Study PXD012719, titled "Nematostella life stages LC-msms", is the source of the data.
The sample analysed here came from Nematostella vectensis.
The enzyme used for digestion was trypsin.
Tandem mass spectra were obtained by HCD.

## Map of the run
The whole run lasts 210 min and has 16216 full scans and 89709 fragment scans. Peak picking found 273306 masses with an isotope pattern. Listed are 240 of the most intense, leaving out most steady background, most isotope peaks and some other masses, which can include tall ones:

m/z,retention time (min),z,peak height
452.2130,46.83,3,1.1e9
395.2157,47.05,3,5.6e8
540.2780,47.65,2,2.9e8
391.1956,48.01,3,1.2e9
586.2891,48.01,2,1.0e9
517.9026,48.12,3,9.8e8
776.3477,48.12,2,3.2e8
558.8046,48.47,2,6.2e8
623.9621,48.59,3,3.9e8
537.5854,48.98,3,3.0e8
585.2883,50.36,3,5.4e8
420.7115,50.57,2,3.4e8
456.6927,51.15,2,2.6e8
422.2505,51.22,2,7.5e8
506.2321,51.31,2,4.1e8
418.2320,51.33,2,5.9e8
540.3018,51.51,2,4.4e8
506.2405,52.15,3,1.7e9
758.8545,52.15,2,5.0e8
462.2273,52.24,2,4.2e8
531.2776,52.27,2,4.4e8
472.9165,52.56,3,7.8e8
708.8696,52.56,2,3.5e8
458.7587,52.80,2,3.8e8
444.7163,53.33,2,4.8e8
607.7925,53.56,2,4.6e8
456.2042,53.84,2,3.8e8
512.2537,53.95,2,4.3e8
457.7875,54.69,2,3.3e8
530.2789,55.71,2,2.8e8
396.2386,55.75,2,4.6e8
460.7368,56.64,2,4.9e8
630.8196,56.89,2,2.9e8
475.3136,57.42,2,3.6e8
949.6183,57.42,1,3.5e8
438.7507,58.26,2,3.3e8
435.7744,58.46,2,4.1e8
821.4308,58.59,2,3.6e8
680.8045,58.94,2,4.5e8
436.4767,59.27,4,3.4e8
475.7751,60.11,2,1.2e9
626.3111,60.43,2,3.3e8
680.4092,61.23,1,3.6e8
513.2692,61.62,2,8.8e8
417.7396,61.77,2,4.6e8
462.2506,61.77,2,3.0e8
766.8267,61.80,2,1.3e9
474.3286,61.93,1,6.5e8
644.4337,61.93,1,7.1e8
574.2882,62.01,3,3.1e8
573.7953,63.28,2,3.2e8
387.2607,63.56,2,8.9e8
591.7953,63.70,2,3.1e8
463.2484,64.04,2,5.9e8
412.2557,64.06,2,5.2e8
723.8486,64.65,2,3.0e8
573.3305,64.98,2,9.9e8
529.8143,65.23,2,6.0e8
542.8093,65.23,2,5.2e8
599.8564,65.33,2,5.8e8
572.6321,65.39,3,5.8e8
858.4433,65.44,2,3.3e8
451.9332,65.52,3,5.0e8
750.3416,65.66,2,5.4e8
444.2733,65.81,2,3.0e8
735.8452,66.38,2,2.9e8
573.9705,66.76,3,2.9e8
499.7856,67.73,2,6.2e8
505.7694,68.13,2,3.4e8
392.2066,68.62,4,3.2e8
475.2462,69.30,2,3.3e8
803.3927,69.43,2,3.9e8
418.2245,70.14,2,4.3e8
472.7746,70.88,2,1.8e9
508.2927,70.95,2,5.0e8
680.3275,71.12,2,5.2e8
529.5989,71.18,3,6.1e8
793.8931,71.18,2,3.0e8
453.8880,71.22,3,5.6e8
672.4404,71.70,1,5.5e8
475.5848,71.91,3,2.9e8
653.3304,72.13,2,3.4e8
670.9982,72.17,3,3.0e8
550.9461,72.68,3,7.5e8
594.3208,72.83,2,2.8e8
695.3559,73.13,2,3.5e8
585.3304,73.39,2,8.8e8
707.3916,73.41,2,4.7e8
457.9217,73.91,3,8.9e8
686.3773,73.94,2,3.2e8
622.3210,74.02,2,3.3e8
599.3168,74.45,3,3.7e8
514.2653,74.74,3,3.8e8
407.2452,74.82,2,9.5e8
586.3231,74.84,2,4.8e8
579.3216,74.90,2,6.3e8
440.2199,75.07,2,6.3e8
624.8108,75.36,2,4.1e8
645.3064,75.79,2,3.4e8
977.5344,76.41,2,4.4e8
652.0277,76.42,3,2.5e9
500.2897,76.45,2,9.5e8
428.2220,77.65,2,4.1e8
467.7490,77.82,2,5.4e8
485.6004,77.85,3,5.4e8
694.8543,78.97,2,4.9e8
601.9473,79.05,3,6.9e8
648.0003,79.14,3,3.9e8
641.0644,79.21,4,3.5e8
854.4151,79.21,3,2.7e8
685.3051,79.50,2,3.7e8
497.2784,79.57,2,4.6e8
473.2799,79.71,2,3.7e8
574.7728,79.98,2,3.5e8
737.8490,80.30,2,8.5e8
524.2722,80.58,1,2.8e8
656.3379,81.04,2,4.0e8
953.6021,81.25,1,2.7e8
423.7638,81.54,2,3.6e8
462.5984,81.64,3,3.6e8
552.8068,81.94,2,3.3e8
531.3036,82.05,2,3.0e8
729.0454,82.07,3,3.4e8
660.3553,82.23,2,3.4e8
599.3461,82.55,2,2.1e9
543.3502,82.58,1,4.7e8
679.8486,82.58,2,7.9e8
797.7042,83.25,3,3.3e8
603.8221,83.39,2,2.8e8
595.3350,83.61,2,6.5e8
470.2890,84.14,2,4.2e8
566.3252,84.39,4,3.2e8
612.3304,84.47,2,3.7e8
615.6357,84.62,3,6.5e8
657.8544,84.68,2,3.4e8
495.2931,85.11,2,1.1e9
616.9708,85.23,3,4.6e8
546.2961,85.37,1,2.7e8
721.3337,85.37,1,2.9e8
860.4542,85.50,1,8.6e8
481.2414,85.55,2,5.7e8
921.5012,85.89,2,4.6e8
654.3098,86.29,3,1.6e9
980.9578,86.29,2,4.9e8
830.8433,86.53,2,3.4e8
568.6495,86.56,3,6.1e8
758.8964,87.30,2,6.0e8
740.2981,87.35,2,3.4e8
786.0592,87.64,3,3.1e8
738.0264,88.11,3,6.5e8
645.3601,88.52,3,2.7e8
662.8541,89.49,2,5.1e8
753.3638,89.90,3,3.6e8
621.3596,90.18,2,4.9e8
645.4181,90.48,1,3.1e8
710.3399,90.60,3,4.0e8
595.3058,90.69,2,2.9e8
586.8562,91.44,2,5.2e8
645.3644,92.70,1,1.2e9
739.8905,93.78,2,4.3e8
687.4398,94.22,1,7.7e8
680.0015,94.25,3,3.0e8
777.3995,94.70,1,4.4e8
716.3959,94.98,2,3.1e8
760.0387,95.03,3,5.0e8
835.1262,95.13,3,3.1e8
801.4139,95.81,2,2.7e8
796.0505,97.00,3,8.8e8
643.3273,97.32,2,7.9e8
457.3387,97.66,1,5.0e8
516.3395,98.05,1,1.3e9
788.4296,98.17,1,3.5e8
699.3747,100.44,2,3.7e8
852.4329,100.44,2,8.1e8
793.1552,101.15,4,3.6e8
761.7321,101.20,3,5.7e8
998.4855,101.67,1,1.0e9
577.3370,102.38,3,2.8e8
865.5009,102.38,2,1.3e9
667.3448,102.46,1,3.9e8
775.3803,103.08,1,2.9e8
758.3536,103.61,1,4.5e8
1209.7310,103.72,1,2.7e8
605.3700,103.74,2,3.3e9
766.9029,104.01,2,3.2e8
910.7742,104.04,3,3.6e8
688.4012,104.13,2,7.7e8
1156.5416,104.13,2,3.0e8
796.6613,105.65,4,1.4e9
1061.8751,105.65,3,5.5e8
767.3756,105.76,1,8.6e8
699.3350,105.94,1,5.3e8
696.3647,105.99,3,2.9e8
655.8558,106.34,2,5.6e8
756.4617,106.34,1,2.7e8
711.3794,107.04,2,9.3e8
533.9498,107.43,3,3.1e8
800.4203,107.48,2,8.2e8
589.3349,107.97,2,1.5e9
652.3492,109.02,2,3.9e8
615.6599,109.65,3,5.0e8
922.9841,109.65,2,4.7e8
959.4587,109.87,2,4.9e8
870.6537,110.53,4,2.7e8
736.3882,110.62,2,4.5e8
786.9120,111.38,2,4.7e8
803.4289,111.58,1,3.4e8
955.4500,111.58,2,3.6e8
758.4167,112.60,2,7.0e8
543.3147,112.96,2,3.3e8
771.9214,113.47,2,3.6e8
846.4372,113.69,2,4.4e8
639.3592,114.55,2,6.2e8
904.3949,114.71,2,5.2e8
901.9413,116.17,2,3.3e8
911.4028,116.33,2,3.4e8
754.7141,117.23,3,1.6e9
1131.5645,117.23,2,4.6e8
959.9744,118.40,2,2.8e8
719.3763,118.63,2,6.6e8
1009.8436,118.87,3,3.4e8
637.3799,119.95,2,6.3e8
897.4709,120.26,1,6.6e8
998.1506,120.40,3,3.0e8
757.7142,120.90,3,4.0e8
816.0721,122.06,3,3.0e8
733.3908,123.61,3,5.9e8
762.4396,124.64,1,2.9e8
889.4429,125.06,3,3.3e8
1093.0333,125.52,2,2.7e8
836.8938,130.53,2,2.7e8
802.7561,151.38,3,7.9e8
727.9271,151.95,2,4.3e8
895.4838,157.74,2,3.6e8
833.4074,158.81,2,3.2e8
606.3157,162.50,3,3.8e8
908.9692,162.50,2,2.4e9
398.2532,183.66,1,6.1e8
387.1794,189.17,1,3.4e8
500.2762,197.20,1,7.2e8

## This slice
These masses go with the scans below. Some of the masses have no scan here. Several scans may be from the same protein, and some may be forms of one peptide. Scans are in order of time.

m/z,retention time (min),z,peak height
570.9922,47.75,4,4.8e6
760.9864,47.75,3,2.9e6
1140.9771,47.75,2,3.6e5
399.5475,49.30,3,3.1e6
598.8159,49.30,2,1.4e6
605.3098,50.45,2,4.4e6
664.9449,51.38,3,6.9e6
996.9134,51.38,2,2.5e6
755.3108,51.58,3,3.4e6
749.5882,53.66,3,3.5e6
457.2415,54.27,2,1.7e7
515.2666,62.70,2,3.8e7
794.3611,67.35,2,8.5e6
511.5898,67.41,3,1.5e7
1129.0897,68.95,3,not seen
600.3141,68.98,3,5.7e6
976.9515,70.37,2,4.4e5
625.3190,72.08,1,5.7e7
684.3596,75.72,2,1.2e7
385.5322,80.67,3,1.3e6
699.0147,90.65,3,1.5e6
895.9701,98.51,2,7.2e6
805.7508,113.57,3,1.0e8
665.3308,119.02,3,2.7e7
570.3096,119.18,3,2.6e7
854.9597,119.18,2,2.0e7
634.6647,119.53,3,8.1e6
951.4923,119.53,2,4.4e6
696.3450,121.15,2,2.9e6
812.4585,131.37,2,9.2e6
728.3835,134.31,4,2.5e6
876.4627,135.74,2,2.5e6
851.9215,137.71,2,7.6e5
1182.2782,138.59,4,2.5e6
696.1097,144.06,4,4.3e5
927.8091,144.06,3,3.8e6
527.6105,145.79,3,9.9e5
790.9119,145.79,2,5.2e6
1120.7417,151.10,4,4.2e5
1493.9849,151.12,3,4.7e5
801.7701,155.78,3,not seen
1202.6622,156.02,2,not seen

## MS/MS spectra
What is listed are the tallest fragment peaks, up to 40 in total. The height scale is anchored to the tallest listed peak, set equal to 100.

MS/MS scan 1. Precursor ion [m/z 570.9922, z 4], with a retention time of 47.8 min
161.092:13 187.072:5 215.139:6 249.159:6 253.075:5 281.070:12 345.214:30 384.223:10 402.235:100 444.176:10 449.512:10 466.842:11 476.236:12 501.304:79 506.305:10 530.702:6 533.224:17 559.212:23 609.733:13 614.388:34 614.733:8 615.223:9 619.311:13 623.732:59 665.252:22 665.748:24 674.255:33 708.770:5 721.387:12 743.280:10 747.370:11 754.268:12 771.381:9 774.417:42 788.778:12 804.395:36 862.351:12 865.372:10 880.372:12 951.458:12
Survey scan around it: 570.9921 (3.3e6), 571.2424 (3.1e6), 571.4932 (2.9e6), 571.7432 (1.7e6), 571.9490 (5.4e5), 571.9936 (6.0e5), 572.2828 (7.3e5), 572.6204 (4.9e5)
Assignments: 402.235 = y_4; 501.304 = y_5; 623.732 = b_11++; 774.417 = y_7; 614.388 = y_6; 674.255 = b_12++; 345.214 = y_3; 665.748 = b_12-NH3++; 559.212 = b_10++; 665.252 = b_12-H2O++; 533.224 = C[+57.0215]C[+57.0215]LV internal; 754.268 = b_13++; 384.223 = y_4-H2O; 615.223 = b_11-NH3++; 614.733 = b_11-H2O++; 530.702 = b_9++; 187.072 = GE internal
Sequences that fit:
1. C[+57.0215]KDGSHC[+57.0215]NTGETC[+57.0215]C[+57.0215]LVGPTK (0.90)

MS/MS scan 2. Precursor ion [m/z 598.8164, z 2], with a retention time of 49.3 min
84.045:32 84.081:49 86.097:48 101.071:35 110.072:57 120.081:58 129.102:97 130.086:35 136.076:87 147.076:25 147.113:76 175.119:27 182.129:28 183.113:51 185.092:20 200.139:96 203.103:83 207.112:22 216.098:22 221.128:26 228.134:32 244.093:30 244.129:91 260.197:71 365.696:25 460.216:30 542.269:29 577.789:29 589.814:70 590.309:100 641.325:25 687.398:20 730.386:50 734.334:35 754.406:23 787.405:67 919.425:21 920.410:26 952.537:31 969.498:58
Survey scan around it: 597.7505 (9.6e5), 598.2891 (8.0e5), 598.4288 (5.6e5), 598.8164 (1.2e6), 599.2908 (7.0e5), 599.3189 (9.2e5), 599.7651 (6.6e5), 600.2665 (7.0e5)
Assignments: 590.309 = prec-NH3++; 129.102 = y_1-H2O; 200.139 = a_2; 147.113 = y_1; 260.197 = y_2; 589.814 = prec-H2O++; 969.498 = y_8; 110.072 = immonium H; 84.081 = immonium K-NH3; 86.097 = immonium L/I; 101.071 = a_1; 130.086 = y_1-NH3; 228.134 = b_2; 84.045 = immonium E-H2O; 460.216 = b_8-H2O++; 920.410 = b_8-NH3; 641.325 = y_5; 754.406 = y_6; 216.098 = SQ internal; 919.425 = b_8-H2O
Sequences that fit:
1. QVSQIEHDLK (0.99)

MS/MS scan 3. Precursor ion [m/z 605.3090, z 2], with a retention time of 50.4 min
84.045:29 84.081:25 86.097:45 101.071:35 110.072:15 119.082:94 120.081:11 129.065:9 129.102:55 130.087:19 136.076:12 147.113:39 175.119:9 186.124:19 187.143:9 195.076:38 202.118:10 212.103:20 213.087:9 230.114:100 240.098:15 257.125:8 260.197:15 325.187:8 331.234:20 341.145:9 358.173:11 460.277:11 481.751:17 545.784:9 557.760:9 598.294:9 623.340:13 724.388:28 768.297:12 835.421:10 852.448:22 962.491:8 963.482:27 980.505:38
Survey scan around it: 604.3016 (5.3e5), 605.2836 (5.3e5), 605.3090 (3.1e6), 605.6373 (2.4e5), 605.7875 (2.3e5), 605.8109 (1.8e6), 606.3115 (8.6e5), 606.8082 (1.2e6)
Assignments: 230.114 = b_2; 129.102 = y_1-H2O; 86.097 = immonium L/I; 147.113 = y_1; 980.505 = y_8; 101.071 = immonium Q; 84.045 = immonium E-H2O; 724.388 = y_6; 963.482 = y_8-NH3; 84.081 = immonium K-NH3; 852.448 = y_7; 331.234 = y_3; 212.103 = b_2-H2O; 130.087 = y_1-NH3; 481.751 = y_8-H2O++; 260.197 = y_2; 623.340 = y_5; 136.076 = immonium Y; 460.277 = y_4; 358.173 = b_3; 202.118 = a_2; 835.421 = y_7-NH3; 545.784 = y_9-H2O++; 341.145 = b_3-NH3; 213.087 = b_2-NH3; 257.125 = QQ internal; 962.491 = y_8-H2O
Sequences that fit:
1. TQQQTYEALK (0.99)

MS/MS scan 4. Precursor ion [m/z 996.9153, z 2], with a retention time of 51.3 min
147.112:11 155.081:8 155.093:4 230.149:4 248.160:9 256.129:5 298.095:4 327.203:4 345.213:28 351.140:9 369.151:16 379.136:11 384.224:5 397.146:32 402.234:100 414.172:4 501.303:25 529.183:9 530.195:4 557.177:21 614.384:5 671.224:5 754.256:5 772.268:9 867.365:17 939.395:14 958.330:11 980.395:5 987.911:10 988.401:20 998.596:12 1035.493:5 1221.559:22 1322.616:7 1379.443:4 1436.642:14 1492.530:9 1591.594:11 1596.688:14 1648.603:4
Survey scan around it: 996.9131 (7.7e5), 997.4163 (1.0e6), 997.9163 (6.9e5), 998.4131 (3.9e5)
Relative to scan 1, the neutral mass is about 288.12 Da lighter. Recurring here: scan 1's y_3, y_4, y_5 and y_6. Shifted by that mass, divided by the ion's charge: that scan's b_12++ to 530.195 (b_10++ here).
Assignments: 402.234 = y_4; 397.146 = b_4; 345.213 = y_3; 501.303 = y_5; 1221.559 = y_11; 557.177 = b_5; 988.401 = prec-NH3++; 867.365 = y_15++; 369.151 = a_4; 1596.688 = y_14; 1436.642 = y_13; 939.395 = y_17++; 1591.594 = b_14; 379.136 = b_4-H2O; 958.330 = b_9; 147.112 = y_1; 987.911 = prec-H2O++; 248.160 = y_2; 529.183 = a_5; 772.268 = b_7; 1492.530 = b_13; 155.081 = GP internal; 1322.616 = y_12; 384.224 = y_4-H2O; 671.224 = b_6; 1035.493 = y_9; 754.256 = b_7-H2O; 614.384 = y_6; 256.129 = GPT internal; 230.149 = y_2-H2O; 1379.443 = b_12; 327.203 = y_3-H2O; 298.095 = HC[+57.0215] internal; 1648.603 = b_15; 530.195 = b_10++
Sequences that fit:
1. DGSHC[+57.0215]NTGETC[+57.0215]C[+57.0215]LVGPTK (0.99)

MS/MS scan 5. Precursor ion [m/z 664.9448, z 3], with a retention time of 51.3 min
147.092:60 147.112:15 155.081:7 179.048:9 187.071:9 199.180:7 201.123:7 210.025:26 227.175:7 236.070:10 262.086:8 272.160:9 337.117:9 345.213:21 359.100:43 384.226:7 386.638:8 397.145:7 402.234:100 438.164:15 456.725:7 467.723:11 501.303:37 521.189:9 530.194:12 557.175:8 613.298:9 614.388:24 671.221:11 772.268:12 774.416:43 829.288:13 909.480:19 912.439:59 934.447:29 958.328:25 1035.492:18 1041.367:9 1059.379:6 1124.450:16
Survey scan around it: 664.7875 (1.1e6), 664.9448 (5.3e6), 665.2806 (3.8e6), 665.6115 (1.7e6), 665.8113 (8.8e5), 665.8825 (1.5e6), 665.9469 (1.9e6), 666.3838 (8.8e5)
The same neutral mass as scan 4, in a different charge state and at about the same time. The peaks in common include scan 4's b_9, b_10++, y_1, y_3, y_4, y_5, y_6 and y_9.
Assignments: 402.234 = y_4; 774.416 = y_7; 501.303 = y_5; 934.447 = y_8; 958.328 = b_9; 614.388 = y_6; 345.213 = y_3; 1035.492 = y_9; 147.112 = y_1; 829.288 = b_8; 530.194 = b_10++; 772.268 = b_7; 671.221 = b_6; 467.723 = y_8++; 521.189 = b_10-H2O++; 1041.367 = b_10-H2O; 187.071 = GE internal; 386.638 = b_7++; 557.175 = b_5; 262.086 = TC[+57.0215] internal; 397.145 = b_4; 155.081 = GP internal; 384.226 = y_4-H2O; 1059.379 = b_10
Sequences that fit:
1. DGSHC[+57.0215]NTGETC[+57.0215]C[+57.0215]LVGPTK (0.99)

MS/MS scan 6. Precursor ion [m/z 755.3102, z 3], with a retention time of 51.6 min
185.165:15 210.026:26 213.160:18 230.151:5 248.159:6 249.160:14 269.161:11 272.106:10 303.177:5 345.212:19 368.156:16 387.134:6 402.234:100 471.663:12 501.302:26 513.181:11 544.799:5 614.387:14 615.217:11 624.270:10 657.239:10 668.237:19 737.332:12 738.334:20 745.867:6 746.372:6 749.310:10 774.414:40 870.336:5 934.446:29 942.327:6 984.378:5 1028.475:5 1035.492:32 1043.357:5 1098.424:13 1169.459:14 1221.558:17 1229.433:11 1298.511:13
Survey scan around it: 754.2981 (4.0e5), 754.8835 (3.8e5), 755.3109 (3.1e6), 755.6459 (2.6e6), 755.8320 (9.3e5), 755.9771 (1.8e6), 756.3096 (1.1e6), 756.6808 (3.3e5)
Relative to scan 1, this peptide measures about 17.03 Da lighter. Recurring here: scan 1's y_3, y_4, y_5, y_6 and y_7. Shifted by that mass, divided by the ion's charge: scan 1's b_11++ to 615.217.
Assignments: 402.234 = y_4; 774.414 = y_7; 1035.492 = y_9; 934.446 = y_8; 501.302 = y_5; 345.212 = y_3; 213.160 = LV internal; 1221.558 = y_11; 185.165 = LV-CO internal; 614.387 = y_6; 471.663 = b_8++; 1229.433 = b_11; 615.217 = b_11++; 513.181 = b_5-H2O; 749.310 = prec-H2O+++; 272.106 = b_2; 387.134 = b_3; 248.159 = y_2; 1043.357 = b_9; 230.151 = y_2-H2O
Sequences that fit:
1. C[+39.9949]KDGSHC[+57.0215]NTGETC[+57.0215]C[+57.0215]LVGPTK (0.75)

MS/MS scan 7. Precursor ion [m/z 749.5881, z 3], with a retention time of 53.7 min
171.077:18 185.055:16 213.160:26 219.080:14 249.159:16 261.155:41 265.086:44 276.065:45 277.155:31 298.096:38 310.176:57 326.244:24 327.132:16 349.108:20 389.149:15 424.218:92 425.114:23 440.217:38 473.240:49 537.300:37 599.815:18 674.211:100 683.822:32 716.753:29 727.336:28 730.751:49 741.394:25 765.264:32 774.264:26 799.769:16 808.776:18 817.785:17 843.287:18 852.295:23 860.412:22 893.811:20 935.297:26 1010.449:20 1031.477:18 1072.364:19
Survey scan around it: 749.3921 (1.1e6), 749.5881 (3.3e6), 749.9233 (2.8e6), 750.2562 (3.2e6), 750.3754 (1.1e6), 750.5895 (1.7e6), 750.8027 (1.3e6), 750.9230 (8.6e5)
Assignments: 674.211 = b_10++; 730.751 = b_11++; 265.086 = y_2; 298.096 = b_2; 765.264 = b_12-H2O++; 774.264 = b_12++; 935.297 = b_7; 425.114 = y_3; 852.295 = b_14-H2O++; 349.108 = b_5-H2O++; 1072.364 = b_8; 808.776 = b_13-H2O++; 817.785 = b_13++; 389.149 = C[+57.0215]DI internal
Sequences that fit:
1. HC[+57.0215]C[+57.0215]PC[+57.0215]GYHC[+57.0215]DISSSTC[+57.0215]DM (0.99)

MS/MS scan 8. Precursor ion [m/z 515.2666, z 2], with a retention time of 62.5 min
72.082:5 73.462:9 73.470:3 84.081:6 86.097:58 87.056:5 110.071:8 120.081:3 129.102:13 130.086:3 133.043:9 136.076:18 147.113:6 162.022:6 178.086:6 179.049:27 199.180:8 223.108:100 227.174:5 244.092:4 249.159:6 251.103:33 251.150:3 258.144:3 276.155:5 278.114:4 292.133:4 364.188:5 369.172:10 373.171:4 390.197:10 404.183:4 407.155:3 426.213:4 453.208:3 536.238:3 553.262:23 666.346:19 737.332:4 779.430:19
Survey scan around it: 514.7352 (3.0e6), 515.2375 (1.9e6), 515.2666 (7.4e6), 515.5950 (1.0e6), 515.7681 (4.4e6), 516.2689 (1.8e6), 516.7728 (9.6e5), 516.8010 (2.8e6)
Assignments: 223.108 = a_2; 86.097 = immonium L/I; 251.103 = b_2; 553.262 = y_4; 779.430 = y_6; 666.346 = y_5; 136.076 = immonium Y; 129.102 = y_1-H2O; 390.197 = y_3; 199.180 = LI-CO internal; 84.081 = immonium K-NH3; 147.113 = y_1; 364.188 = b_3; 87.056 = immonium N; 227.174 = LI internal; 276.155 = y_2; 244.092 = NE internal; 278.114 = YN internal; 373.171 = y_3-NH3; 130.086 = y_1-NH3; 258.144 = y_2-H2O; 407.155 = YNE internal; 536.238 = y_4-NH3
Sequences that fit:
1. SYLIYNEK (0.99)

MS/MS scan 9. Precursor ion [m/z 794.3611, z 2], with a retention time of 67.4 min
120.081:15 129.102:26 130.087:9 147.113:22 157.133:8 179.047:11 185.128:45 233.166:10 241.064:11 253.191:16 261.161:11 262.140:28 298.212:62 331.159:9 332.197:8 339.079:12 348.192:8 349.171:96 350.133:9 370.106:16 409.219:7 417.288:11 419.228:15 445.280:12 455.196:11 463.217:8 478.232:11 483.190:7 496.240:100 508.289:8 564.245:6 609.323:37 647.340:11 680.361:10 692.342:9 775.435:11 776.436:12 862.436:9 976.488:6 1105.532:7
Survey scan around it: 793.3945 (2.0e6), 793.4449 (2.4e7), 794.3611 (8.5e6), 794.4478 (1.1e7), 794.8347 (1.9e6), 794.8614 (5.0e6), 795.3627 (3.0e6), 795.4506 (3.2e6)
Assignments: 129.102 = y_1-H2O; 147.113 = y_1; 370.106 = b_3; 455.196 = a_4; 241.064 = b_2; 130.087 = y_1-NH3; 692.342 = y_5; 483.190 = b_4; 1105.532 = y_9; 976.488 = y_8; 564.245 = y_4
Sequences that fit:
1. C[+39.9949]PEIENGIKEC[+57.0215]QK (0.40)

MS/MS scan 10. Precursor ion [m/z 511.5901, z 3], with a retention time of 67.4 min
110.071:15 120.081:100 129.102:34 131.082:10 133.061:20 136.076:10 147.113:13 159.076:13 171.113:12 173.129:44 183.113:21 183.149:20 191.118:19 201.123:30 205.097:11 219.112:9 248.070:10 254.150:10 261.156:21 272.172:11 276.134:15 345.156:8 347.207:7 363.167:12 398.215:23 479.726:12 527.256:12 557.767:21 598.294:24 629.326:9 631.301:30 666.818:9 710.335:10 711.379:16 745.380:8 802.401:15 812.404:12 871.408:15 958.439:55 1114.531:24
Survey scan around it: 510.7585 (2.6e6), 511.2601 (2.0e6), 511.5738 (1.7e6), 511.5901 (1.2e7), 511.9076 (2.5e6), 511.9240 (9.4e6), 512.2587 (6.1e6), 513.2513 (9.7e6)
Assignments: 120.081 = immonium F; 958.439 = y_8; 173.129 = a_2; 129.102 = y_1-H2O; 631.301 = y_11++; 201.123 = b_2; 1114.531 = y_10; 598.294 = y_5; 398.215 = y_3; 557.767 = y_10++; 183.113 = b_2-H2O; 261.156 = y_2; 191.118 = AF-CO internal; 711.379 = y_6; 871.408 = y_7; 110.071 = immonium H; 276.134 = AFG internal; 147.113 = y_1; 159.076 = SA internal; 363.167 = SAFG internal; 527.256 = y_4; 479.726 = y_8++; 205.097 = FG internal; 131.082 = y_2++; 254.150 = b_3-H2O; 710.335 = y_13++; 248.070 = SC[+57.0215] internal; 219.112 = AF internal; 666.818 = y_12++; 345.156 = C[+57.0215]LA internal
Sequences that fit:
1. ISAFGVSC[+57.0215]LAEHNK (0.99)

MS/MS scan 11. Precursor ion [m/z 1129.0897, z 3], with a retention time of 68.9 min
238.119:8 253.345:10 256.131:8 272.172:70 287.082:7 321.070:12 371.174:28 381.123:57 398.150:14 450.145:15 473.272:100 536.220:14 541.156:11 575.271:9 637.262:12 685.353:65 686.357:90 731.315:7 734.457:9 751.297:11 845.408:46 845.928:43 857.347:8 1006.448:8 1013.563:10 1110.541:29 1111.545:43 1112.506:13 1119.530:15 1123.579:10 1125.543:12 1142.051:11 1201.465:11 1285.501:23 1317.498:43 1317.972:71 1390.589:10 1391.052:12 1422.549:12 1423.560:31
Assignments: 381.123 = b_3; 1317.498 = y_22++; 536.220 = y_4; 1422.549 = y_24++; 637.262 = y_5; 541.156 = b_4; 751.297 = b_6; 1201.465 = y_10; 857.347 = y_7
Sequences that fit:
1. YGC[+57.0215]C[+57.0215]PLPSAVC[+57.0215]C[+57.0215]ADM[+15.9949]QHC[+57.0215]C[+57.0215]PSGYTC[+57.0215]NDK picked at isotope +1 (0.80)
2. YGC[+57.0215]C[+57.0215]PLP[+15.9949]SAVC[+57.0215]C[+57.0215]ADMQHC[+57.0215]C[+57.0215]PSGYTC[+57.0215]NDK picked at isotope +1 (0.05)

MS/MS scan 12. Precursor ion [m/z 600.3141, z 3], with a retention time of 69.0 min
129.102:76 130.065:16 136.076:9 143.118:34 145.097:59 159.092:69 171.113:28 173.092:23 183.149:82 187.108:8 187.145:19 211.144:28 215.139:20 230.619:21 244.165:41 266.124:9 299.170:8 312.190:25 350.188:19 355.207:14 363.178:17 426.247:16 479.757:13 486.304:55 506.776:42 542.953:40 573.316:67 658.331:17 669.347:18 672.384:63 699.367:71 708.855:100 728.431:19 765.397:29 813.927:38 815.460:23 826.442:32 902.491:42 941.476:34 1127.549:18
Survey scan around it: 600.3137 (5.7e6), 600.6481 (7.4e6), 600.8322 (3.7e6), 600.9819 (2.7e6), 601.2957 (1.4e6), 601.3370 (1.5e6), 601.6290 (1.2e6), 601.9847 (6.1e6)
Assignments: 129.102 = y_1-H2O; 159.092 = immonium W; 573.316 = b_6; 672.384 = b_7; 941.476 = y_9; 826.442 = y_8; 230.619 = b_5++; 1127.549 = y_10; 363.178 = b_4; 426.247 = y_4; 355.207 = y_3; 266.124 = b_3
Sequences that fit:
1. HGAPPLVWDGTLEAHAK (0.99)

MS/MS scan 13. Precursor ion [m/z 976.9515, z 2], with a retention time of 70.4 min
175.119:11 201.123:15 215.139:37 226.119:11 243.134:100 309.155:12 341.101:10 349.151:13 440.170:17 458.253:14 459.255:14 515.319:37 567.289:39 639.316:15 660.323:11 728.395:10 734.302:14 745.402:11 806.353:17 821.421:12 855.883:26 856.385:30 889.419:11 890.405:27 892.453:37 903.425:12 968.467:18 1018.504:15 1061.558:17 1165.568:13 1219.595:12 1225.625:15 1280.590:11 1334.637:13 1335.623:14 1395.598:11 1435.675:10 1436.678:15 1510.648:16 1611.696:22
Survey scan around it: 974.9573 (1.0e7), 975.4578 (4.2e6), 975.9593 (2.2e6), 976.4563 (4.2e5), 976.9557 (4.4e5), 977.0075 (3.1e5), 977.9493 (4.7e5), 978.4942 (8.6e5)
Assignments: 243.134 = b_2; 215.139 = a_2; 856.385 = y_14++ M+1; 890.405 = y_7; 855.883 = y_14++; 1611.696 = y_13; 806.353 = y_13++; 1510.648 = y_12; 201.123 = VT internal; 1018.504 = y_8; 734.302 = y_6; 1165.568 = y_9; 1219.595 = b_10; 903.425 = b_15++; 1280.590 = y_10
Sequences that fit:
1. LEVTDDDFKRPTEC[+57.0215]VE (0.99)

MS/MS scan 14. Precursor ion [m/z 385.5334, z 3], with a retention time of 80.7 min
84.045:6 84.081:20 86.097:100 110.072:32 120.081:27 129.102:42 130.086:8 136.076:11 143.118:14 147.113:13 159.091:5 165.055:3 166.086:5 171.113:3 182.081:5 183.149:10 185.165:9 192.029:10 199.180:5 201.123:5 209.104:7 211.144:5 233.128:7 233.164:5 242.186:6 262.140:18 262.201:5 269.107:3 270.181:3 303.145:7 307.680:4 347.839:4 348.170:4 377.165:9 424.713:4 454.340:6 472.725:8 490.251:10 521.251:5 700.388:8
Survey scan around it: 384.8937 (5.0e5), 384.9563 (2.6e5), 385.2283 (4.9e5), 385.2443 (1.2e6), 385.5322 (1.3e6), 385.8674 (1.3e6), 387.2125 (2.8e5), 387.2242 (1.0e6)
Assignments: 86.097 = immonium L/I; 110.072 = immonium H; 120.081 = immonium F; 136.076 = immonium Y; 183.149 = a_2; 472.725 = y_7++; 303.145 = y_2; 211.144 = b_2; 166.086 = y_1; 521.251 = y_8++; 348.170 = y_8+++ M+1; 347.839 = y_8+++; 269.107 = MH internal
Sequences that fit:
1. LPPYHLMHF (0.40)

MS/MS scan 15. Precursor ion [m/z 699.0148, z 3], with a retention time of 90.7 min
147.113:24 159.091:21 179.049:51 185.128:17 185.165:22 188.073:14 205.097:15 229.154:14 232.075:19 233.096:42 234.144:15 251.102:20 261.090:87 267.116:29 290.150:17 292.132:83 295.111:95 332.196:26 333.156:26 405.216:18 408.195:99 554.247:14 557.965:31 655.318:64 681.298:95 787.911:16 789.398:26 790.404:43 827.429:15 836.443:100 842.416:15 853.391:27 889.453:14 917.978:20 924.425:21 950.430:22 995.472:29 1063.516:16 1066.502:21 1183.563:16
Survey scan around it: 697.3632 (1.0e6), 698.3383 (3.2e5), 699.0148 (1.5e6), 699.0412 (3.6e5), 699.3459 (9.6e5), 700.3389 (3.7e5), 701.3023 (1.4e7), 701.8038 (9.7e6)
Assignments: 836.443 = y_16++; 261.090 = b_2; 233.096 = a_2; 557.965 = y_16+++; 147.113 = y_1; 917.978 = y_17++; 787.911 = y_15++
Sequences that fit:
1. MEYPGTDGLEVAKDEVTLK (0.60)

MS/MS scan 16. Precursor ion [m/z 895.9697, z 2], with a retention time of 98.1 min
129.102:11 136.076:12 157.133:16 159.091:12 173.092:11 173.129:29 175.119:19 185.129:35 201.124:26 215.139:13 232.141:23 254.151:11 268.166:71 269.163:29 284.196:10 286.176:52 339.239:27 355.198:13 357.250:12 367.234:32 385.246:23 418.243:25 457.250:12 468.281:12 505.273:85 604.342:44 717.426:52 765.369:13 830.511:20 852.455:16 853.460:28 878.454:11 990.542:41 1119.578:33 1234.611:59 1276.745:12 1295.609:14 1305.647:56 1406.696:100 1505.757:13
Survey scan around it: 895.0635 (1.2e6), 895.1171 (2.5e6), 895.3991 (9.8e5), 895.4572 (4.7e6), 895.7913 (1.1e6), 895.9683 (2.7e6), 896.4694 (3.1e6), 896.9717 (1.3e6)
Assignments: 1406.696 = y_13; 505.273 = y_5; 268.166 = b_3-H2O; 1234.611 = y_11; 1305.647 = y_12; 286.176 = b_3; 717.426 = y_7; 604.342 = y_6; 990.542 = y_9; 185.129 = b_2; 1119.578 = y_10; 367.234 = b_4-H2O; 173.129 = TV-CO internal; 201.124 = TV internal; 418.243 = y_4; 385.246 = b_4; 232.141 = y_2; 830.511 = y_8; 175.119 = y_1; 157.133 = a_2; 1505.757 = y_14; 357.250 = a_4; 468.281 = b_5-H2O; 173.092 = AT internal
Sequences that fit:
1. LATVTADEC[+57.0215]ILVSSVGR (0.99)

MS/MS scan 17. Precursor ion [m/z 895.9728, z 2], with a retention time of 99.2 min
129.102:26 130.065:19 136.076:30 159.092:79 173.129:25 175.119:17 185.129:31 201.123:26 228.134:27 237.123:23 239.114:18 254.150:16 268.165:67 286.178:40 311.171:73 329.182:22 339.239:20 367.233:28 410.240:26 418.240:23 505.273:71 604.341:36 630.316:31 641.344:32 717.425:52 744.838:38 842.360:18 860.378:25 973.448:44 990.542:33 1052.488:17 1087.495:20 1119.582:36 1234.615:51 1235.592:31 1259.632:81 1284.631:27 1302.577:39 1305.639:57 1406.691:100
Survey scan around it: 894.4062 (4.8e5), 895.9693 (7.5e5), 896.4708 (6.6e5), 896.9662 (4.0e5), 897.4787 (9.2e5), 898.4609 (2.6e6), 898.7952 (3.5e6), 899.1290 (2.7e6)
The same precursor as scan 16. Shared peaks include scan 16's y_5, y_6, y_7, y_9, y_10, y_11, y_12 and y_13.
Assignments: 1406.691 = y_13; 505.273 = y_5; 268.165 = b_3-H2O; 1305.639 = y_12; 717.425 = y_7; 1234.615 = y_11; 286.178 = b_3; 1119.582 = y_10; 604.341 = y_6; 990.542 = y_9; 185.129 = b_2; 367.233 = b_4-H2O; 201.123 = TV internal; 173.129 = TV-CO internal; 418.240 = y_4; 175.119 = y_1
Sequences that fit:
1. LATVTADEC[+57.0215]ILVSSVGR (0.99)

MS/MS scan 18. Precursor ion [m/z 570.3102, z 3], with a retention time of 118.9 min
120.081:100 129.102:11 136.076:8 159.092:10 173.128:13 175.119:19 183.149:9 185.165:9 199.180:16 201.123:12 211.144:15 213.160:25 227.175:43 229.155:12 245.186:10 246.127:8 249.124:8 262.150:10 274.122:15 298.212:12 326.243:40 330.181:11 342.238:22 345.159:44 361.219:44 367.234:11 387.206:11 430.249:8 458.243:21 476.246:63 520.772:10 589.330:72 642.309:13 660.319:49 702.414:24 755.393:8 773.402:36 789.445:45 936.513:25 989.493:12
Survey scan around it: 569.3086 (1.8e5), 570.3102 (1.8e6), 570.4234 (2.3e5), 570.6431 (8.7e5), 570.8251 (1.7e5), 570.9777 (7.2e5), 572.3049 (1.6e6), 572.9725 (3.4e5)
Assignments: 120.081 = immonium F; 589.330 = y_5; 476.246 = y_4; 660.319 = b_6; 789.445 = y_7; 361.219 = y_3; 227.175 = LL internal; 773.402 = b_7; 213.160 = VI internal; 936.513 = y_8; 702.414 = y_6; 175.119 = y_1; 199.180 = LL-CO internal; 173.128 = TV-CO internal; 642.309 = b_6-H2O; 201.123 = TV internal; 989.493 = b_9-H2O; 387.206 = b_7++; 262.150 = y_2; 185.165 = VI-CO internal; 755.393 = b_7-H2O
Sequences that fit:
1. KDDTTVIFSLLDVSR (0.99)

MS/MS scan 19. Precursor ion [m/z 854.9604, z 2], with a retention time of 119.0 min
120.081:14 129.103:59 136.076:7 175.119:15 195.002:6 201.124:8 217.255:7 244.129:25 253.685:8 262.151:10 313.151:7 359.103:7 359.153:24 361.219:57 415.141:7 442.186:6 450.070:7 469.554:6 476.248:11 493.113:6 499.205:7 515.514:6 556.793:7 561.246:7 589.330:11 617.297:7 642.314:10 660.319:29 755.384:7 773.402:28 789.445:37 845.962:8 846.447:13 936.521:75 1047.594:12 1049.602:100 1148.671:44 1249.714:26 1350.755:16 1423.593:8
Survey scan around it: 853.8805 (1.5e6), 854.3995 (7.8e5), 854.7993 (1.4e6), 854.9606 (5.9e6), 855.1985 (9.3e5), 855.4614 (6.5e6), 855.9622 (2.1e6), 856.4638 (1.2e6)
Same neutral mass as scan 18, at another charge and at about the same time. Recurring here: that scan's b_7, y_1, y_2, y_3, y_4, y_5, y_7 and y_8.
Assignments: 1049.602 = y_9; 936.521 = y_8; 361.219 = y_3; 1148.671 = y_10; 789.445 = y_7; 660.319 = b_6; 773.402 = b_7; 1249.714 = y_11; 244.129 = b_2; 359.153 = b_3; 1350.755 = y_12; 175.119 = y_1; 120.081 = immonium F; 846.447 = prec-NH3++; 476.248 = y_4; 589.330 = y_5; 642.314 = b_6-H2O; 262.151 = y_2; 201.124 = TV internal; 561.246 = b_5
Sequences that fit:
1. KDDTTVIFSLLDVSR (0.99)

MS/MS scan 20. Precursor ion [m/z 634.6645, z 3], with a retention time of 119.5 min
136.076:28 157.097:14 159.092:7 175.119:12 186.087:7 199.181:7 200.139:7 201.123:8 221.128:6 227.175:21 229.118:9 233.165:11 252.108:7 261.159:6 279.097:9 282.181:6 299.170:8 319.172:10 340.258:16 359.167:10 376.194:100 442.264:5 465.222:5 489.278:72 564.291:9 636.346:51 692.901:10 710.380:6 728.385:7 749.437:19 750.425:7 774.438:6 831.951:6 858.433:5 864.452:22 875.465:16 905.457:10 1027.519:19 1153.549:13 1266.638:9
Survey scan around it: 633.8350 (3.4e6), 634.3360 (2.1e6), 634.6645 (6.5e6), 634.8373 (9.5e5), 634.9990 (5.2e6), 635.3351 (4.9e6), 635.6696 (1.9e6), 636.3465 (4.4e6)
Assignments: 376.194 = y_4; 489.278 = y_5; 636.346 = y_6; 136.076 = immonium Y; 864.452 = y_8; 1027.519 = y_9; 749.437 = y_7; 875.465 = b_8; 1153.549 = b_10; 175.119 = y_1; 233.165 = LF-CO internal; 359.167 = y_4-NH3; 319.172 = y_3; 1266.638 = b_11; 279.097 = YD internal; 229.118 = DL internal; 201.123 = DL-CO internal; 299.170 = LAN internal; 186.087 = AN internal; 200.139 = b_2; 261.159 = LF internal; 710.380 = b_7-H2O; 442.264 = b_4; 858.433 = b_8-NH3
Sequences that fit:
1. AKELANTFYDLFLGGSR (0.99)

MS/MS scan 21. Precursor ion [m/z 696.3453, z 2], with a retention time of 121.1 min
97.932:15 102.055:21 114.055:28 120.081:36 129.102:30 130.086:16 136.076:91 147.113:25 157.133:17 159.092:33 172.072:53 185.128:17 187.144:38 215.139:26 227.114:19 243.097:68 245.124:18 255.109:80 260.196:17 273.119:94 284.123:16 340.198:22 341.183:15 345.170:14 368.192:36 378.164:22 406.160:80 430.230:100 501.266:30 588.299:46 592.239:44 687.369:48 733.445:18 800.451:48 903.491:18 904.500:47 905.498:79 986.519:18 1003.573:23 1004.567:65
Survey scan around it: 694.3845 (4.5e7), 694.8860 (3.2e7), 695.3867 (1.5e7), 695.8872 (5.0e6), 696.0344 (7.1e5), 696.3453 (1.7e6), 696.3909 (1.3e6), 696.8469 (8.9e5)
Assignments: 430.230 = y_4; 136.076 = immonium Y; 406.160 = b_3; 243.097 = b_2; 800.451 = y_8; 687.369 = y_7; 588.299 = y_6; 592.239 = b_4; 159.092 = immonium W; 129.102 = y_1-H2O; 501.266 = y_5; 114.055 = b_1; 147.113 = y_1; 378.164 = a_3; 102.055 = immonium E; 284.123 = PGE internal; 130.086 = y_1-NH3
Sequences that fit:
1. [+42.0106]-AEYWLVSAPGEK (0.99)

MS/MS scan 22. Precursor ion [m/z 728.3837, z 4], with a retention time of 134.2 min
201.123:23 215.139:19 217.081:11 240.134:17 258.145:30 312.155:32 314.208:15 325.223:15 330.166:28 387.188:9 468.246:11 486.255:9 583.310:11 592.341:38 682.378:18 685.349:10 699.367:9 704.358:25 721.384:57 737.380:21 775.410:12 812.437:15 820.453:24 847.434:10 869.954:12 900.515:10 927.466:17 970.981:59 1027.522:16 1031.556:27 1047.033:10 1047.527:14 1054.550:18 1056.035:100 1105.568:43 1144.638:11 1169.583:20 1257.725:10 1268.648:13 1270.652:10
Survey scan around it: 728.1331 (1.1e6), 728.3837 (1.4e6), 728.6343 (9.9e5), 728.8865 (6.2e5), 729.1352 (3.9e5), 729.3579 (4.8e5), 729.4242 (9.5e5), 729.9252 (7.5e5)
Assignments: 1056.035 = y_19++; 970.981 = y_17++; 721.384 = y_6; 1105.568 = y_20++; 592.341 = y_5; 312.155 = TLD-H2O internal; 258.145 = b_3; 330.166 = TLD internal; 704.358 = y_19+++; 820.453 = y_7; 201.123 = LS internal; 737.380 = y_20+++; 1169.583 = y_10; 215.139 = TL internal; 682.378 = b_7-H2O; 1054.550 = y_9; 927.466 = y_16++; 240.134 = b_3-H2O; 1027.522 = y_18++; 812.437 = y_14++; 314.208 = TLV internal; 1047.527 = y_19-NH3++; 1268.648 = y_11; 869.954 = y_15++; 217.081 = DT internal; 468.246 = b_5-H2O; 685.349 = y_18+++; 1047.033 = y_19-H2O++; 387.188 = GTLD internal; 486.255 = b_5
Sequences that fit:
1. VGTLDTLVGLSDDLNKVDSFVESTTRK picked at isotope +1 (0.99)

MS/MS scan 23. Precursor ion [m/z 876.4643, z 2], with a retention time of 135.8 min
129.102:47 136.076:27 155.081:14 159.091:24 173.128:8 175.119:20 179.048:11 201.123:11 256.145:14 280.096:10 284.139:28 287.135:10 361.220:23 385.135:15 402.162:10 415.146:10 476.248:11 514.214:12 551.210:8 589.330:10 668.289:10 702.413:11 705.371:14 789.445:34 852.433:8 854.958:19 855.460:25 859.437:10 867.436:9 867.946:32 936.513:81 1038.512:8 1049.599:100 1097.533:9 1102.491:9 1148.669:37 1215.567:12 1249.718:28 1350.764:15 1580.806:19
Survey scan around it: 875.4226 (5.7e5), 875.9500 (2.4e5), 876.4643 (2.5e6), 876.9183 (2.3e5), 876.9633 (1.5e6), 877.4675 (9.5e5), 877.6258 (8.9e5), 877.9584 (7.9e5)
Compared with scan 18, the neutral mass is about 43.01 Da heavier. Shared peaks include scan 18's y_1, y_3, y_4, y_5, y_6, y_7 and y_8.
Assignments: 1049.599 = y_9; 936.513 = y_8; 1148.669 = y_10; 789.445 = y_7; 867.946 = prec-NH3++; 1249.718 = y_11; 361.220 = y_3; 175.119 = y_1; 1580.806 = y_14; 1350.764 = y_12; 385.135 = b_3-NH3; 476.248 = y_4; 201.123 = TV internal; 702.413 = y_6; 287.135 = b_2; 589.330 = y_5; 402.162 = b_3; 173.128 = TV-CO internal
Sequences that fit:
1. [+43.0058]-KDDTTVIFSLLDVSR (0.90)

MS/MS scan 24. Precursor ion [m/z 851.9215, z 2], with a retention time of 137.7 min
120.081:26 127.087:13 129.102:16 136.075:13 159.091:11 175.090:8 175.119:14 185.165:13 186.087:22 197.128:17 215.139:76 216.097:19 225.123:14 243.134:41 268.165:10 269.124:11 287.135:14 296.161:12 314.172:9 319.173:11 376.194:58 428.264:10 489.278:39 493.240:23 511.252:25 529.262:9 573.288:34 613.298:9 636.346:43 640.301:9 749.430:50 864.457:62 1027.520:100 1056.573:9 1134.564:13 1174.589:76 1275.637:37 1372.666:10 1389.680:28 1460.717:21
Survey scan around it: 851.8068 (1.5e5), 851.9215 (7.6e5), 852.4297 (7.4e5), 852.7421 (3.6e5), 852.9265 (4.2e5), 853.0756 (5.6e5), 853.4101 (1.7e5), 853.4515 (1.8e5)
Against scan 20, the neutral mass is about 199.14 Da lighter. Recurring here: that scan's y_1, y_3, y_4, y_5, y_6, y_7, y_8 and y_9.
Assignments: 1027.520 = y_9; 215.139 = a_2; 1174.589 = y_10; 864.457 = y_8; 376.194 = y_4; 749.430 = y_7; 636.346 = y_6; 243.134 = b_2; 489.278 = y_5; 1275.637 = y_11; 1389.680 = y_12; 120.081 = immonium F; 511.252 = b_5-H2O; 186.087 = AN internal; 1460.717 = y_13; 216.097 = NT internal; 287.135 = ANT internal; 175.119 = y_1; 225.123 = b_2-H2O; 136.075 = immonium Y; 296.161 = b_3-H2O; 319.173 = y_3; 269.124 = ANT-H2O internal; 529.262 = b_5; 314.172 = b_3
Sequences that fit:
1. ELANTFYDLFLGGSR (0.90)

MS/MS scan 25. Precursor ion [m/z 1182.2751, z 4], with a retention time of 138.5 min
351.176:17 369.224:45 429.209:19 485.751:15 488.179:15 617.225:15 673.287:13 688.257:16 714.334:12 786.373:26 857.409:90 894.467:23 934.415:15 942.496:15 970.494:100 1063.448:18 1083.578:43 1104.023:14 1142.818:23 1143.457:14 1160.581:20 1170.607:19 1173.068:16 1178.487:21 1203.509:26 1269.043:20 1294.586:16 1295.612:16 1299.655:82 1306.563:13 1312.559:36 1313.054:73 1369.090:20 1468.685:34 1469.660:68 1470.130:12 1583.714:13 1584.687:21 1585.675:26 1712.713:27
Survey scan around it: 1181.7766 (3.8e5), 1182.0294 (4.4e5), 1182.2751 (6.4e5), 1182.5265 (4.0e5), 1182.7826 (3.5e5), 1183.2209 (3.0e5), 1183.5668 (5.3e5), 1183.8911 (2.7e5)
Assignments: 970.494 = b_9; 857.409 = b_8; 1299.655 = b_12; 1313.054 = y_21++ M+1; 1469.660 = y_12; 369.224 = y_3; 1083.578 = b_10; 1312.559 = y_21++; 1712.713 = y_28++; 786.373 = b_7; 1203.509 = y_19++; 1584.687 = y_13; 1178.487 = y_10; 1269.043 = y_20++; 1369.090 = y_22++; 1170.607 = b_11; 429.209 = b_8++; 688.257 = PTC[+57.0215]EEA internal; 485.751 = b_9++; 617.225 = PTC[+57.0215]EE internal; 488.179 = EPTC[+57.0215] internal; 942.496 = a_9; 934.415 = y_8; 673.287 = b_6; 714.334 = y_6
Sequences that fit:
1. SREGENIAIISEPTC[+57.0215]EEALSMWMDEFIDYKDEGYC[+57.0215]ANPPR picked at isotope +3 (0.90)

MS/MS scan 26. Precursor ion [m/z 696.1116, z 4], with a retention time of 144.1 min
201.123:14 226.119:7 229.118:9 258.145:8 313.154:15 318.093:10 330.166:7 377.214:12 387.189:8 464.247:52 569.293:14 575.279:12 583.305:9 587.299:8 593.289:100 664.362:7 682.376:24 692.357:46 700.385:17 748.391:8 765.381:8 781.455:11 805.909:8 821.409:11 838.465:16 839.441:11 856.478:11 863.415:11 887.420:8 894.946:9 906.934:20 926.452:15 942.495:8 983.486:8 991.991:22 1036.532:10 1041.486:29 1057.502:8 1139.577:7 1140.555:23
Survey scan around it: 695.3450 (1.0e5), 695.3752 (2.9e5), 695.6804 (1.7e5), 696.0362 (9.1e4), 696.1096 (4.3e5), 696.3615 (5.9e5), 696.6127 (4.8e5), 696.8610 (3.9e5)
Assignments: 593.289 = y_5; 464.247 = y_4; 692.357 = y_6; 1041.486 = y_9; 682.376 = b_7-H2O; 1140.555 = y_10; 991.991 = y_18++; 906.934 = y_16++; 700.385 = b_7; 838.465 = b_9-H2O; 926.452 = y_8; 569.293 = b_6-H2O; 201.123 = LS internal; 575.279 = y_5-H2O; 377.214 = y_3; 821.409 = y_7-H2O; 856.478 = b_9; 863.415 = y_15++; 1036.532 = b_20-H2O++; 318.093 = SDD internal; 229.118 = LD internal; 258.145 = b_3; 748.391 = y_13++; 805.909 = y_14++; 387.189 = GTLD internal; 587.299 = b_6; 330.166 = TLD internal; 1139.577 = y_21-H2O++
Sequences that fit:
1. VGTLDTLVGLSDDLNKVDSFVESTTR (0.99)

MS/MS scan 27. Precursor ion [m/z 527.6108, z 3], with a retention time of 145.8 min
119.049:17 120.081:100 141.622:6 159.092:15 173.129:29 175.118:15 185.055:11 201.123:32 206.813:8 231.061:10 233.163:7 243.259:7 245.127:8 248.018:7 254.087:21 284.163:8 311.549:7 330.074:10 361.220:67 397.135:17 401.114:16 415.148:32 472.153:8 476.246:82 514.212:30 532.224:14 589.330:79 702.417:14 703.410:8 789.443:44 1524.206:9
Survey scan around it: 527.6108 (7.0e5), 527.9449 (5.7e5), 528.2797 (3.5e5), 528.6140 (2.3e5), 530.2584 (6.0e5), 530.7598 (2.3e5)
Against scan 19, the neutral mass is about 128.10 Da lighter. The peaks in common include that scan's y_1, y_3, y_4, y_5 and y_7. Shifted by that mass: scan 19's b_3 to 231.061 (b_2 here), b_6 to 532.224 (b_5 here).
Assignments: 120.081 = immonium F; 476.246 = y_4; 589.330 = y_5; 361.220 = y_3; 789.443 = y_7; 201.123 = TV internal; 415.148 = b_4-H2O; 514.212 = b_5-H2O; 173.129 = TV-CO internal; 175.118 = y_1; 702.417 = y_6; 532.224 = b_5; 231.061 = b_2; 245.127 = y_2-NH3
Sequences that fit:
1. DDTTVIFSLLDVSR (0.99)

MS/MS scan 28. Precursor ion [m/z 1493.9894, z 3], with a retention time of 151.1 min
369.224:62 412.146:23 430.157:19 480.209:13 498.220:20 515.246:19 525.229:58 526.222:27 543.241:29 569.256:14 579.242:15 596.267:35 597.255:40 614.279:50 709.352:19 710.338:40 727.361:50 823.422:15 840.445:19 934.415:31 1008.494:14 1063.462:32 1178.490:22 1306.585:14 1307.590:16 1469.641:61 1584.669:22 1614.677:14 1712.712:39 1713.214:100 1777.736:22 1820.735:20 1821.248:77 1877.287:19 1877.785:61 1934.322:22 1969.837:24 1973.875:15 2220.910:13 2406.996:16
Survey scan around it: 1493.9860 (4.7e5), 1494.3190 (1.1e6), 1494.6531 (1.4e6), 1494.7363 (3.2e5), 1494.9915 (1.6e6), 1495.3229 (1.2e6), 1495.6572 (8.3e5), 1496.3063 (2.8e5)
Assignments: 1713.214 = y_28++ M+1; 369.224 = y_3; 1469.641 = y_12; 1877.785 = y_31++ M+1; 525.229 = b_5-H2O; 614.279 = b_6; 727.361 = b_7; 710.338 = b_7-NH3; 597.255 = b_6-NH3; 1712.712 = y_28++; 596.267 = b_6-H2O; 1063.462 = y_9; 934.415 = y_8; 543.241 = b_5; 412.146 = b_4-H2O; 1178.490 = y_10; 1584.669 = y_13; 840.445 = b_8; 1877.287 = y_31++; 709.352 = b_7-H2O; 430.157 = b_4; 515.246 = a_5; 1307.590 = y_11 M+1; 1973.875 = y_16; 823.422 = b_8-NH3; 1306.585 = y_11
Sequences that fit:
1. EGENIAIISEPTC[+57.0215]EEALSMWMDEFIDYKDEGYC[+57.0215]ANPPR (0.90)

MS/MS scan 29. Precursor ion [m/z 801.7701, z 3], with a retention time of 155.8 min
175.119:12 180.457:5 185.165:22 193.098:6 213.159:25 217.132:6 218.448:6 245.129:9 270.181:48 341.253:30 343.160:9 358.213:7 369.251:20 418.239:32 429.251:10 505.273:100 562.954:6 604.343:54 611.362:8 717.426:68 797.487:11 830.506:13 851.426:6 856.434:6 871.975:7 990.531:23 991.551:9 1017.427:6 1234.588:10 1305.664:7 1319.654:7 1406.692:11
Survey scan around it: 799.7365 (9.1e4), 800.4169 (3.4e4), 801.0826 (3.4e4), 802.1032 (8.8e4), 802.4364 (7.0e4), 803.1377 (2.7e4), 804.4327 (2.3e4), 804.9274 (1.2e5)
Against scan 17, the neutral mass is about 612.36 Da heavier. Shared peaks include scan 17's y_4, y_5, y_6, y_7, y_9, y_11, y_12 and y_13. Moved by the same mass: that scan's b_2 to 797.487 (b_8 here).
Assignments: 505.273 = y_5; 717.426 = y_7; 604.343 = y_6; 270.181 = b_3; 418.239 = y_4; 341.253 = a_4; 213.159 = b_2; 990.531 = y_9; 185.165 = a_2; 369.251 = b_4; 830.506 = y_8; 175.119 = y_1; 797.487 = b_8; 1406.692 = y_13; 1234.588 = y_11; 429.251 = PFLA internal; 245.129 = PF internal; 358.213 = PFL internal; 1305.664 = y_12; 217.132 = PF-CO internal
Sequences that fit:
1. VLGVPFLATVTADEC[+57.0215]ILVSSVGR (0.99)

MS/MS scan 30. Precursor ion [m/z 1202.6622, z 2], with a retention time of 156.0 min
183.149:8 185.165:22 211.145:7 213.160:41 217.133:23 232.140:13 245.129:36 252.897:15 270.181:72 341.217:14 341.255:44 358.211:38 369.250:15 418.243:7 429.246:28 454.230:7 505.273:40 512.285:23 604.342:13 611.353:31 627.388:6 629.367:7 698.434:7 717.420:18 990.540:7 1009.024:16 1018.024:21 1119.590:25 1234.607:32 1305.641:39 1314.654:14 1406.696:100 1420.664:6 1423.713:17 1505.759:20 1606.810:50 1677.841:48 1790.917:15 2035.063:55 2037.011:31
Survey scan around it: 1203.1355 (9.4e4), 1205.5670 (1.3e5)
Assignments: 1406.696 = y_13; 270.181 = b_3; 2035.063 = y_19; 1606.810 = y_15; 1677.841 = y_16; 341.255 = a_4; 213.160 = b_2; 505.273 = y_5; 1305.641 = y_12; 358.211 = PFL internal; 245.129 = PF internal; 1234.607 = y_11; 429.246 = PFLA internal; 1119.590 = y_10; 217.133 = PF-CO internal; 185.165 = a_2; 1018.024 = y_19++; 1505.759 = y_14; 717.420 = y_7; 1009.024 = y_19-H2O++; 369.250 = b_4; 1790.917 = y_17; 604.342 = y_6; 232.140 = y_2; 629.367 = PFLATV internal; 990.540 = y_9; 418.243 = y_4
Sequences that fit:
1. VLGVPFLATVTADEC[+57.0215]ILVSSVGR picked at isotope +1 (0.90)

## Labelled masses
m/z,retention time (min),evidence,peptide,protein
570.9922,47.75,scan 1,C[+57.0215]KDGSHC[+57.0215]NTGETC[+57.0215]C[+57.0215]LVGPTK,Granulins domain-containing protein (A7T870)
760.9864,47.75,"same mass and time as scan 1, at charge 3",C[+57.0215]KDGSHC[+57.0215]NTGETC[+57.0215]C[+57.0215]LVGPTK,Granulins domain-containing protein (A7T870)
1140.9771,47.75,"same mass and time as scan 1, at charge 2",C[+57.0215]KDGSHC[+57.0215]NTGETC[+57.0215]C[+57.0215]LVGPTK,Granulins domain-containing protein (A7T870)
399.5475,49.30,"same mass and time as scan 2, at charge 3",QVSQIEHDLK,V-type proton ATPase subunit C (A7RL79)
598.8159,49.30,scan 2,QVSQIEHDLK,V-type proton ATPase subunit C (A7RL79)
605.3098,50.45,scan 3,TQQQTYEALK,V-type proton ATPase subunit C (A7RL79)
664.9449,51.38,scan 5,DGSHC[+57.0215]NTGETC[+57.0215]C[+57.0215]LVGPTK,Granulins domain-containing protein (A7T870)
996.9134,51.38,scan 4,DGSHC[+57.0215]NTGETC[+57.0215]C[+57.0215]LVGPTK,Granulins domain-containing protein (A7T870)
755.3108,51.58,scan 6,C[+39.9949]KDGSHC[+57.0215]NTGETC[+57.0215]C[+57.0215]LVGPTK (uncertain),"Granulins domain-containing protein (A7T870), if the peptide is right"
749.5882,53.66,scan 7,HC[+57.0215]C[+57.0215]PC[+57.0215]GYHC[+57.0215]DISSSTC[+57.0215]DM,Granulins domain-containing protein (A7T870)
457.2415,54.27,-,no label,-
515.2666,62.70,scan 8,SYLIYNEK,Uncharacterized protein (A7SL33)
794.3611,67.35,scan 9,C[+39.9949]PEIENGIKEC[+57.0215]QK (only a guess),"GH18 domain-containing protein (A7SSA8), if the peptide is right"
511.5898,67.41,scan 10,ISAFGVSC[+57.0215]LAEHNK,SCP domain-containing protein (A7S661)
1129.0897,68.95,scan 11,YGC[+57.0215]C[+57.0215]PLPSAVC[+57.0215]C[+57.0215]ADM[+15.9949]QHC[+57.0215]C[+57.0215]PSGYTC[+57.0215]NDK picked at isotope +1 (site uncertain),Granulins domain-containing protein (A7T870)
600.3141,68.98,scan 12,HGAPPLVWDGTLEAHAK,SCP domain-containing protein (A7S661)
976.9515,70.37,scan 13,LEVTDDDFKRPTEC[+57.0215]VE,Uncharacterized protein (A7SL33)
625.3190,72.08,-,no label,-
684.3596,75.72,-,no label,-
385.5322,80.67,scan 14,LPPYHLMHF (only a guess),"SCP domain-containing protein (A7S661), if the peptide is right"
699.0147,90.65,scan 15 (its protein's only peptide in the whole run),MEYPGTDGLEVAKDEVTLK (uncertain),"Uncharacterized protein (A7SIF6), if the peptide is right (rests on one peptide)"
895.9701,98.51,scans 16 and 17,LATVTADEC[+57.0215]ILVSSVGR,Uncharacterized protein (A7SL33)
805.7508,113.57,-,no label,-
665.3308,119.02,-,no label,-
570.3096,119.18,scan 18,KDDTTVIFSLLDVSR,Uncharacterized protein (A7SL33)
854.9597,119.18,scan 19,KDDTTVIFSLLDVSR,Uncharacterized protein (A7SL33)
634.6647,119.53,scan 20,AKELANTFYDLFLGGSR,GH18 domain-containing protein (A7SSA8)
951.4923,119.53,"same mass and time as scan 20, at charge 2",AKELANTFYDLFLGGSR,GH18 domain-containing protein (A7SSA8)
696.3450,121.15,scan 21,[+42.0106]-AEYWLVSAPGEK,V-type proton ATPase subunit C (A7RL79)
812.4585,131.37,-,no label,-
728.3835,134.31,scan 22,VGTLDTLVGLSDDLNKVDSFVESTTRK picked at isotope +1,V-type proton ATPase subunit C (A7RL79)
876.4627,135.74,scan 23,[+43.0058]-KDDTTVIFSLLDVSR,Uncharacterized protein (A7SL33)
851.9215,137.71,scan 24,ELANTFYDLFLGGSR,GH18 domain-containing protein (A7SSA8)
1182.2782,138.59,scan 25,SREGENIAIISEPTC[+57.0215]EEALSMWMDEFIDYKDEGYC[+57.0215]ANPPR picked at isotope +3,SCP domain-containing protein (A7S661)
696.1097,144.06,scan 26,VGTLDTLVGLSDDLNKVDSFVESTTR,V-type proton ATPase subunit C (A7RL79)
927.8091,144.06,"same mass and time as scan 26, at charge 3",VGTLDTLVGLSDDLNKVDSFVESTTR,V-type proton ATPase subunit C (A7RL79)
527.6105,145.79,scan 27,DDTTVIFSLLDVSR,Uncharacterized protein (A7SL33)
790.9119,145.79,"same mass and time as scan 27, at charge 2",DDTTVIFSLLDVSR,Uncharacterized protein (A7SL33)
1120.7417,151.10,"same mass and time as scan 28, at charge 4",EGENIAIISEPTC[+57.0215]EEALSMWMDEFIDYKDEGYC[+57.0215]ANPPR,SCP domain-containing protein (A7S661)
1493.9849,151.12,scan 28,EGENIAIISEPTC[+57.0215]EEALSMWMDEFIDYKDEGYC[+57.0215]ANPPR,SCP domain-containing protein (A7S661)
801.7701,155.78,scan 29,VLGVPFLATVTADEC[+57.0215]ILVSSVGR,Uncharacterized protein (A7SL33)
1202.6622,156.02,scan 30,VLGVPFLATVTADEC[+57.0215]ILVSSVGR picked at isotope +1,Uncharacterized protein (A7SL33)

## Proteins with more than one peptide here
- Scans 1, 4, 5, 7 and 11: 4 peptides of Granulins domain-containing protein (NEMVEDRAFT_v1g223674, A7T870). These scans cover residues 45-62 and 86-133 of its 232 residues. Scan 6 may belong here too.
- Scans 2, 3, 21, 22 and 26: 5 peptides of V-type proton ATPase subunit C (NEMVEDRAFT_v1g160000, A7RL79). These scans cover residues 2-23, 42-68 and 125-134 of its 381 residues.
- Scans 8, 13, 16, 17, 18, 19, 23, 27, 29 and 30: 6 peptides of Uncharacterized protein (NEMVEDRAFT_v1g213955, A7SL33). These scans cover residues 75-82 and 134-187 of its 206 residues.
- Scans 10, 12, 25 and 28: 4 peptides of SCP domain-containing protein (NEMVEDRAFT_v1g207413, A7S661). These scans cover residues 24-37, 42-58 and 79-118 of its 167 residues. Scan 14 may belong here too.
- Scans 20 and 24: 2 peptides of GH18 domain-containing protein (NEMVEDRAFT_v1g129669, A7SSA8). These scans cover residues 67-83 of its 213 residues. Scan 9 may belong here too.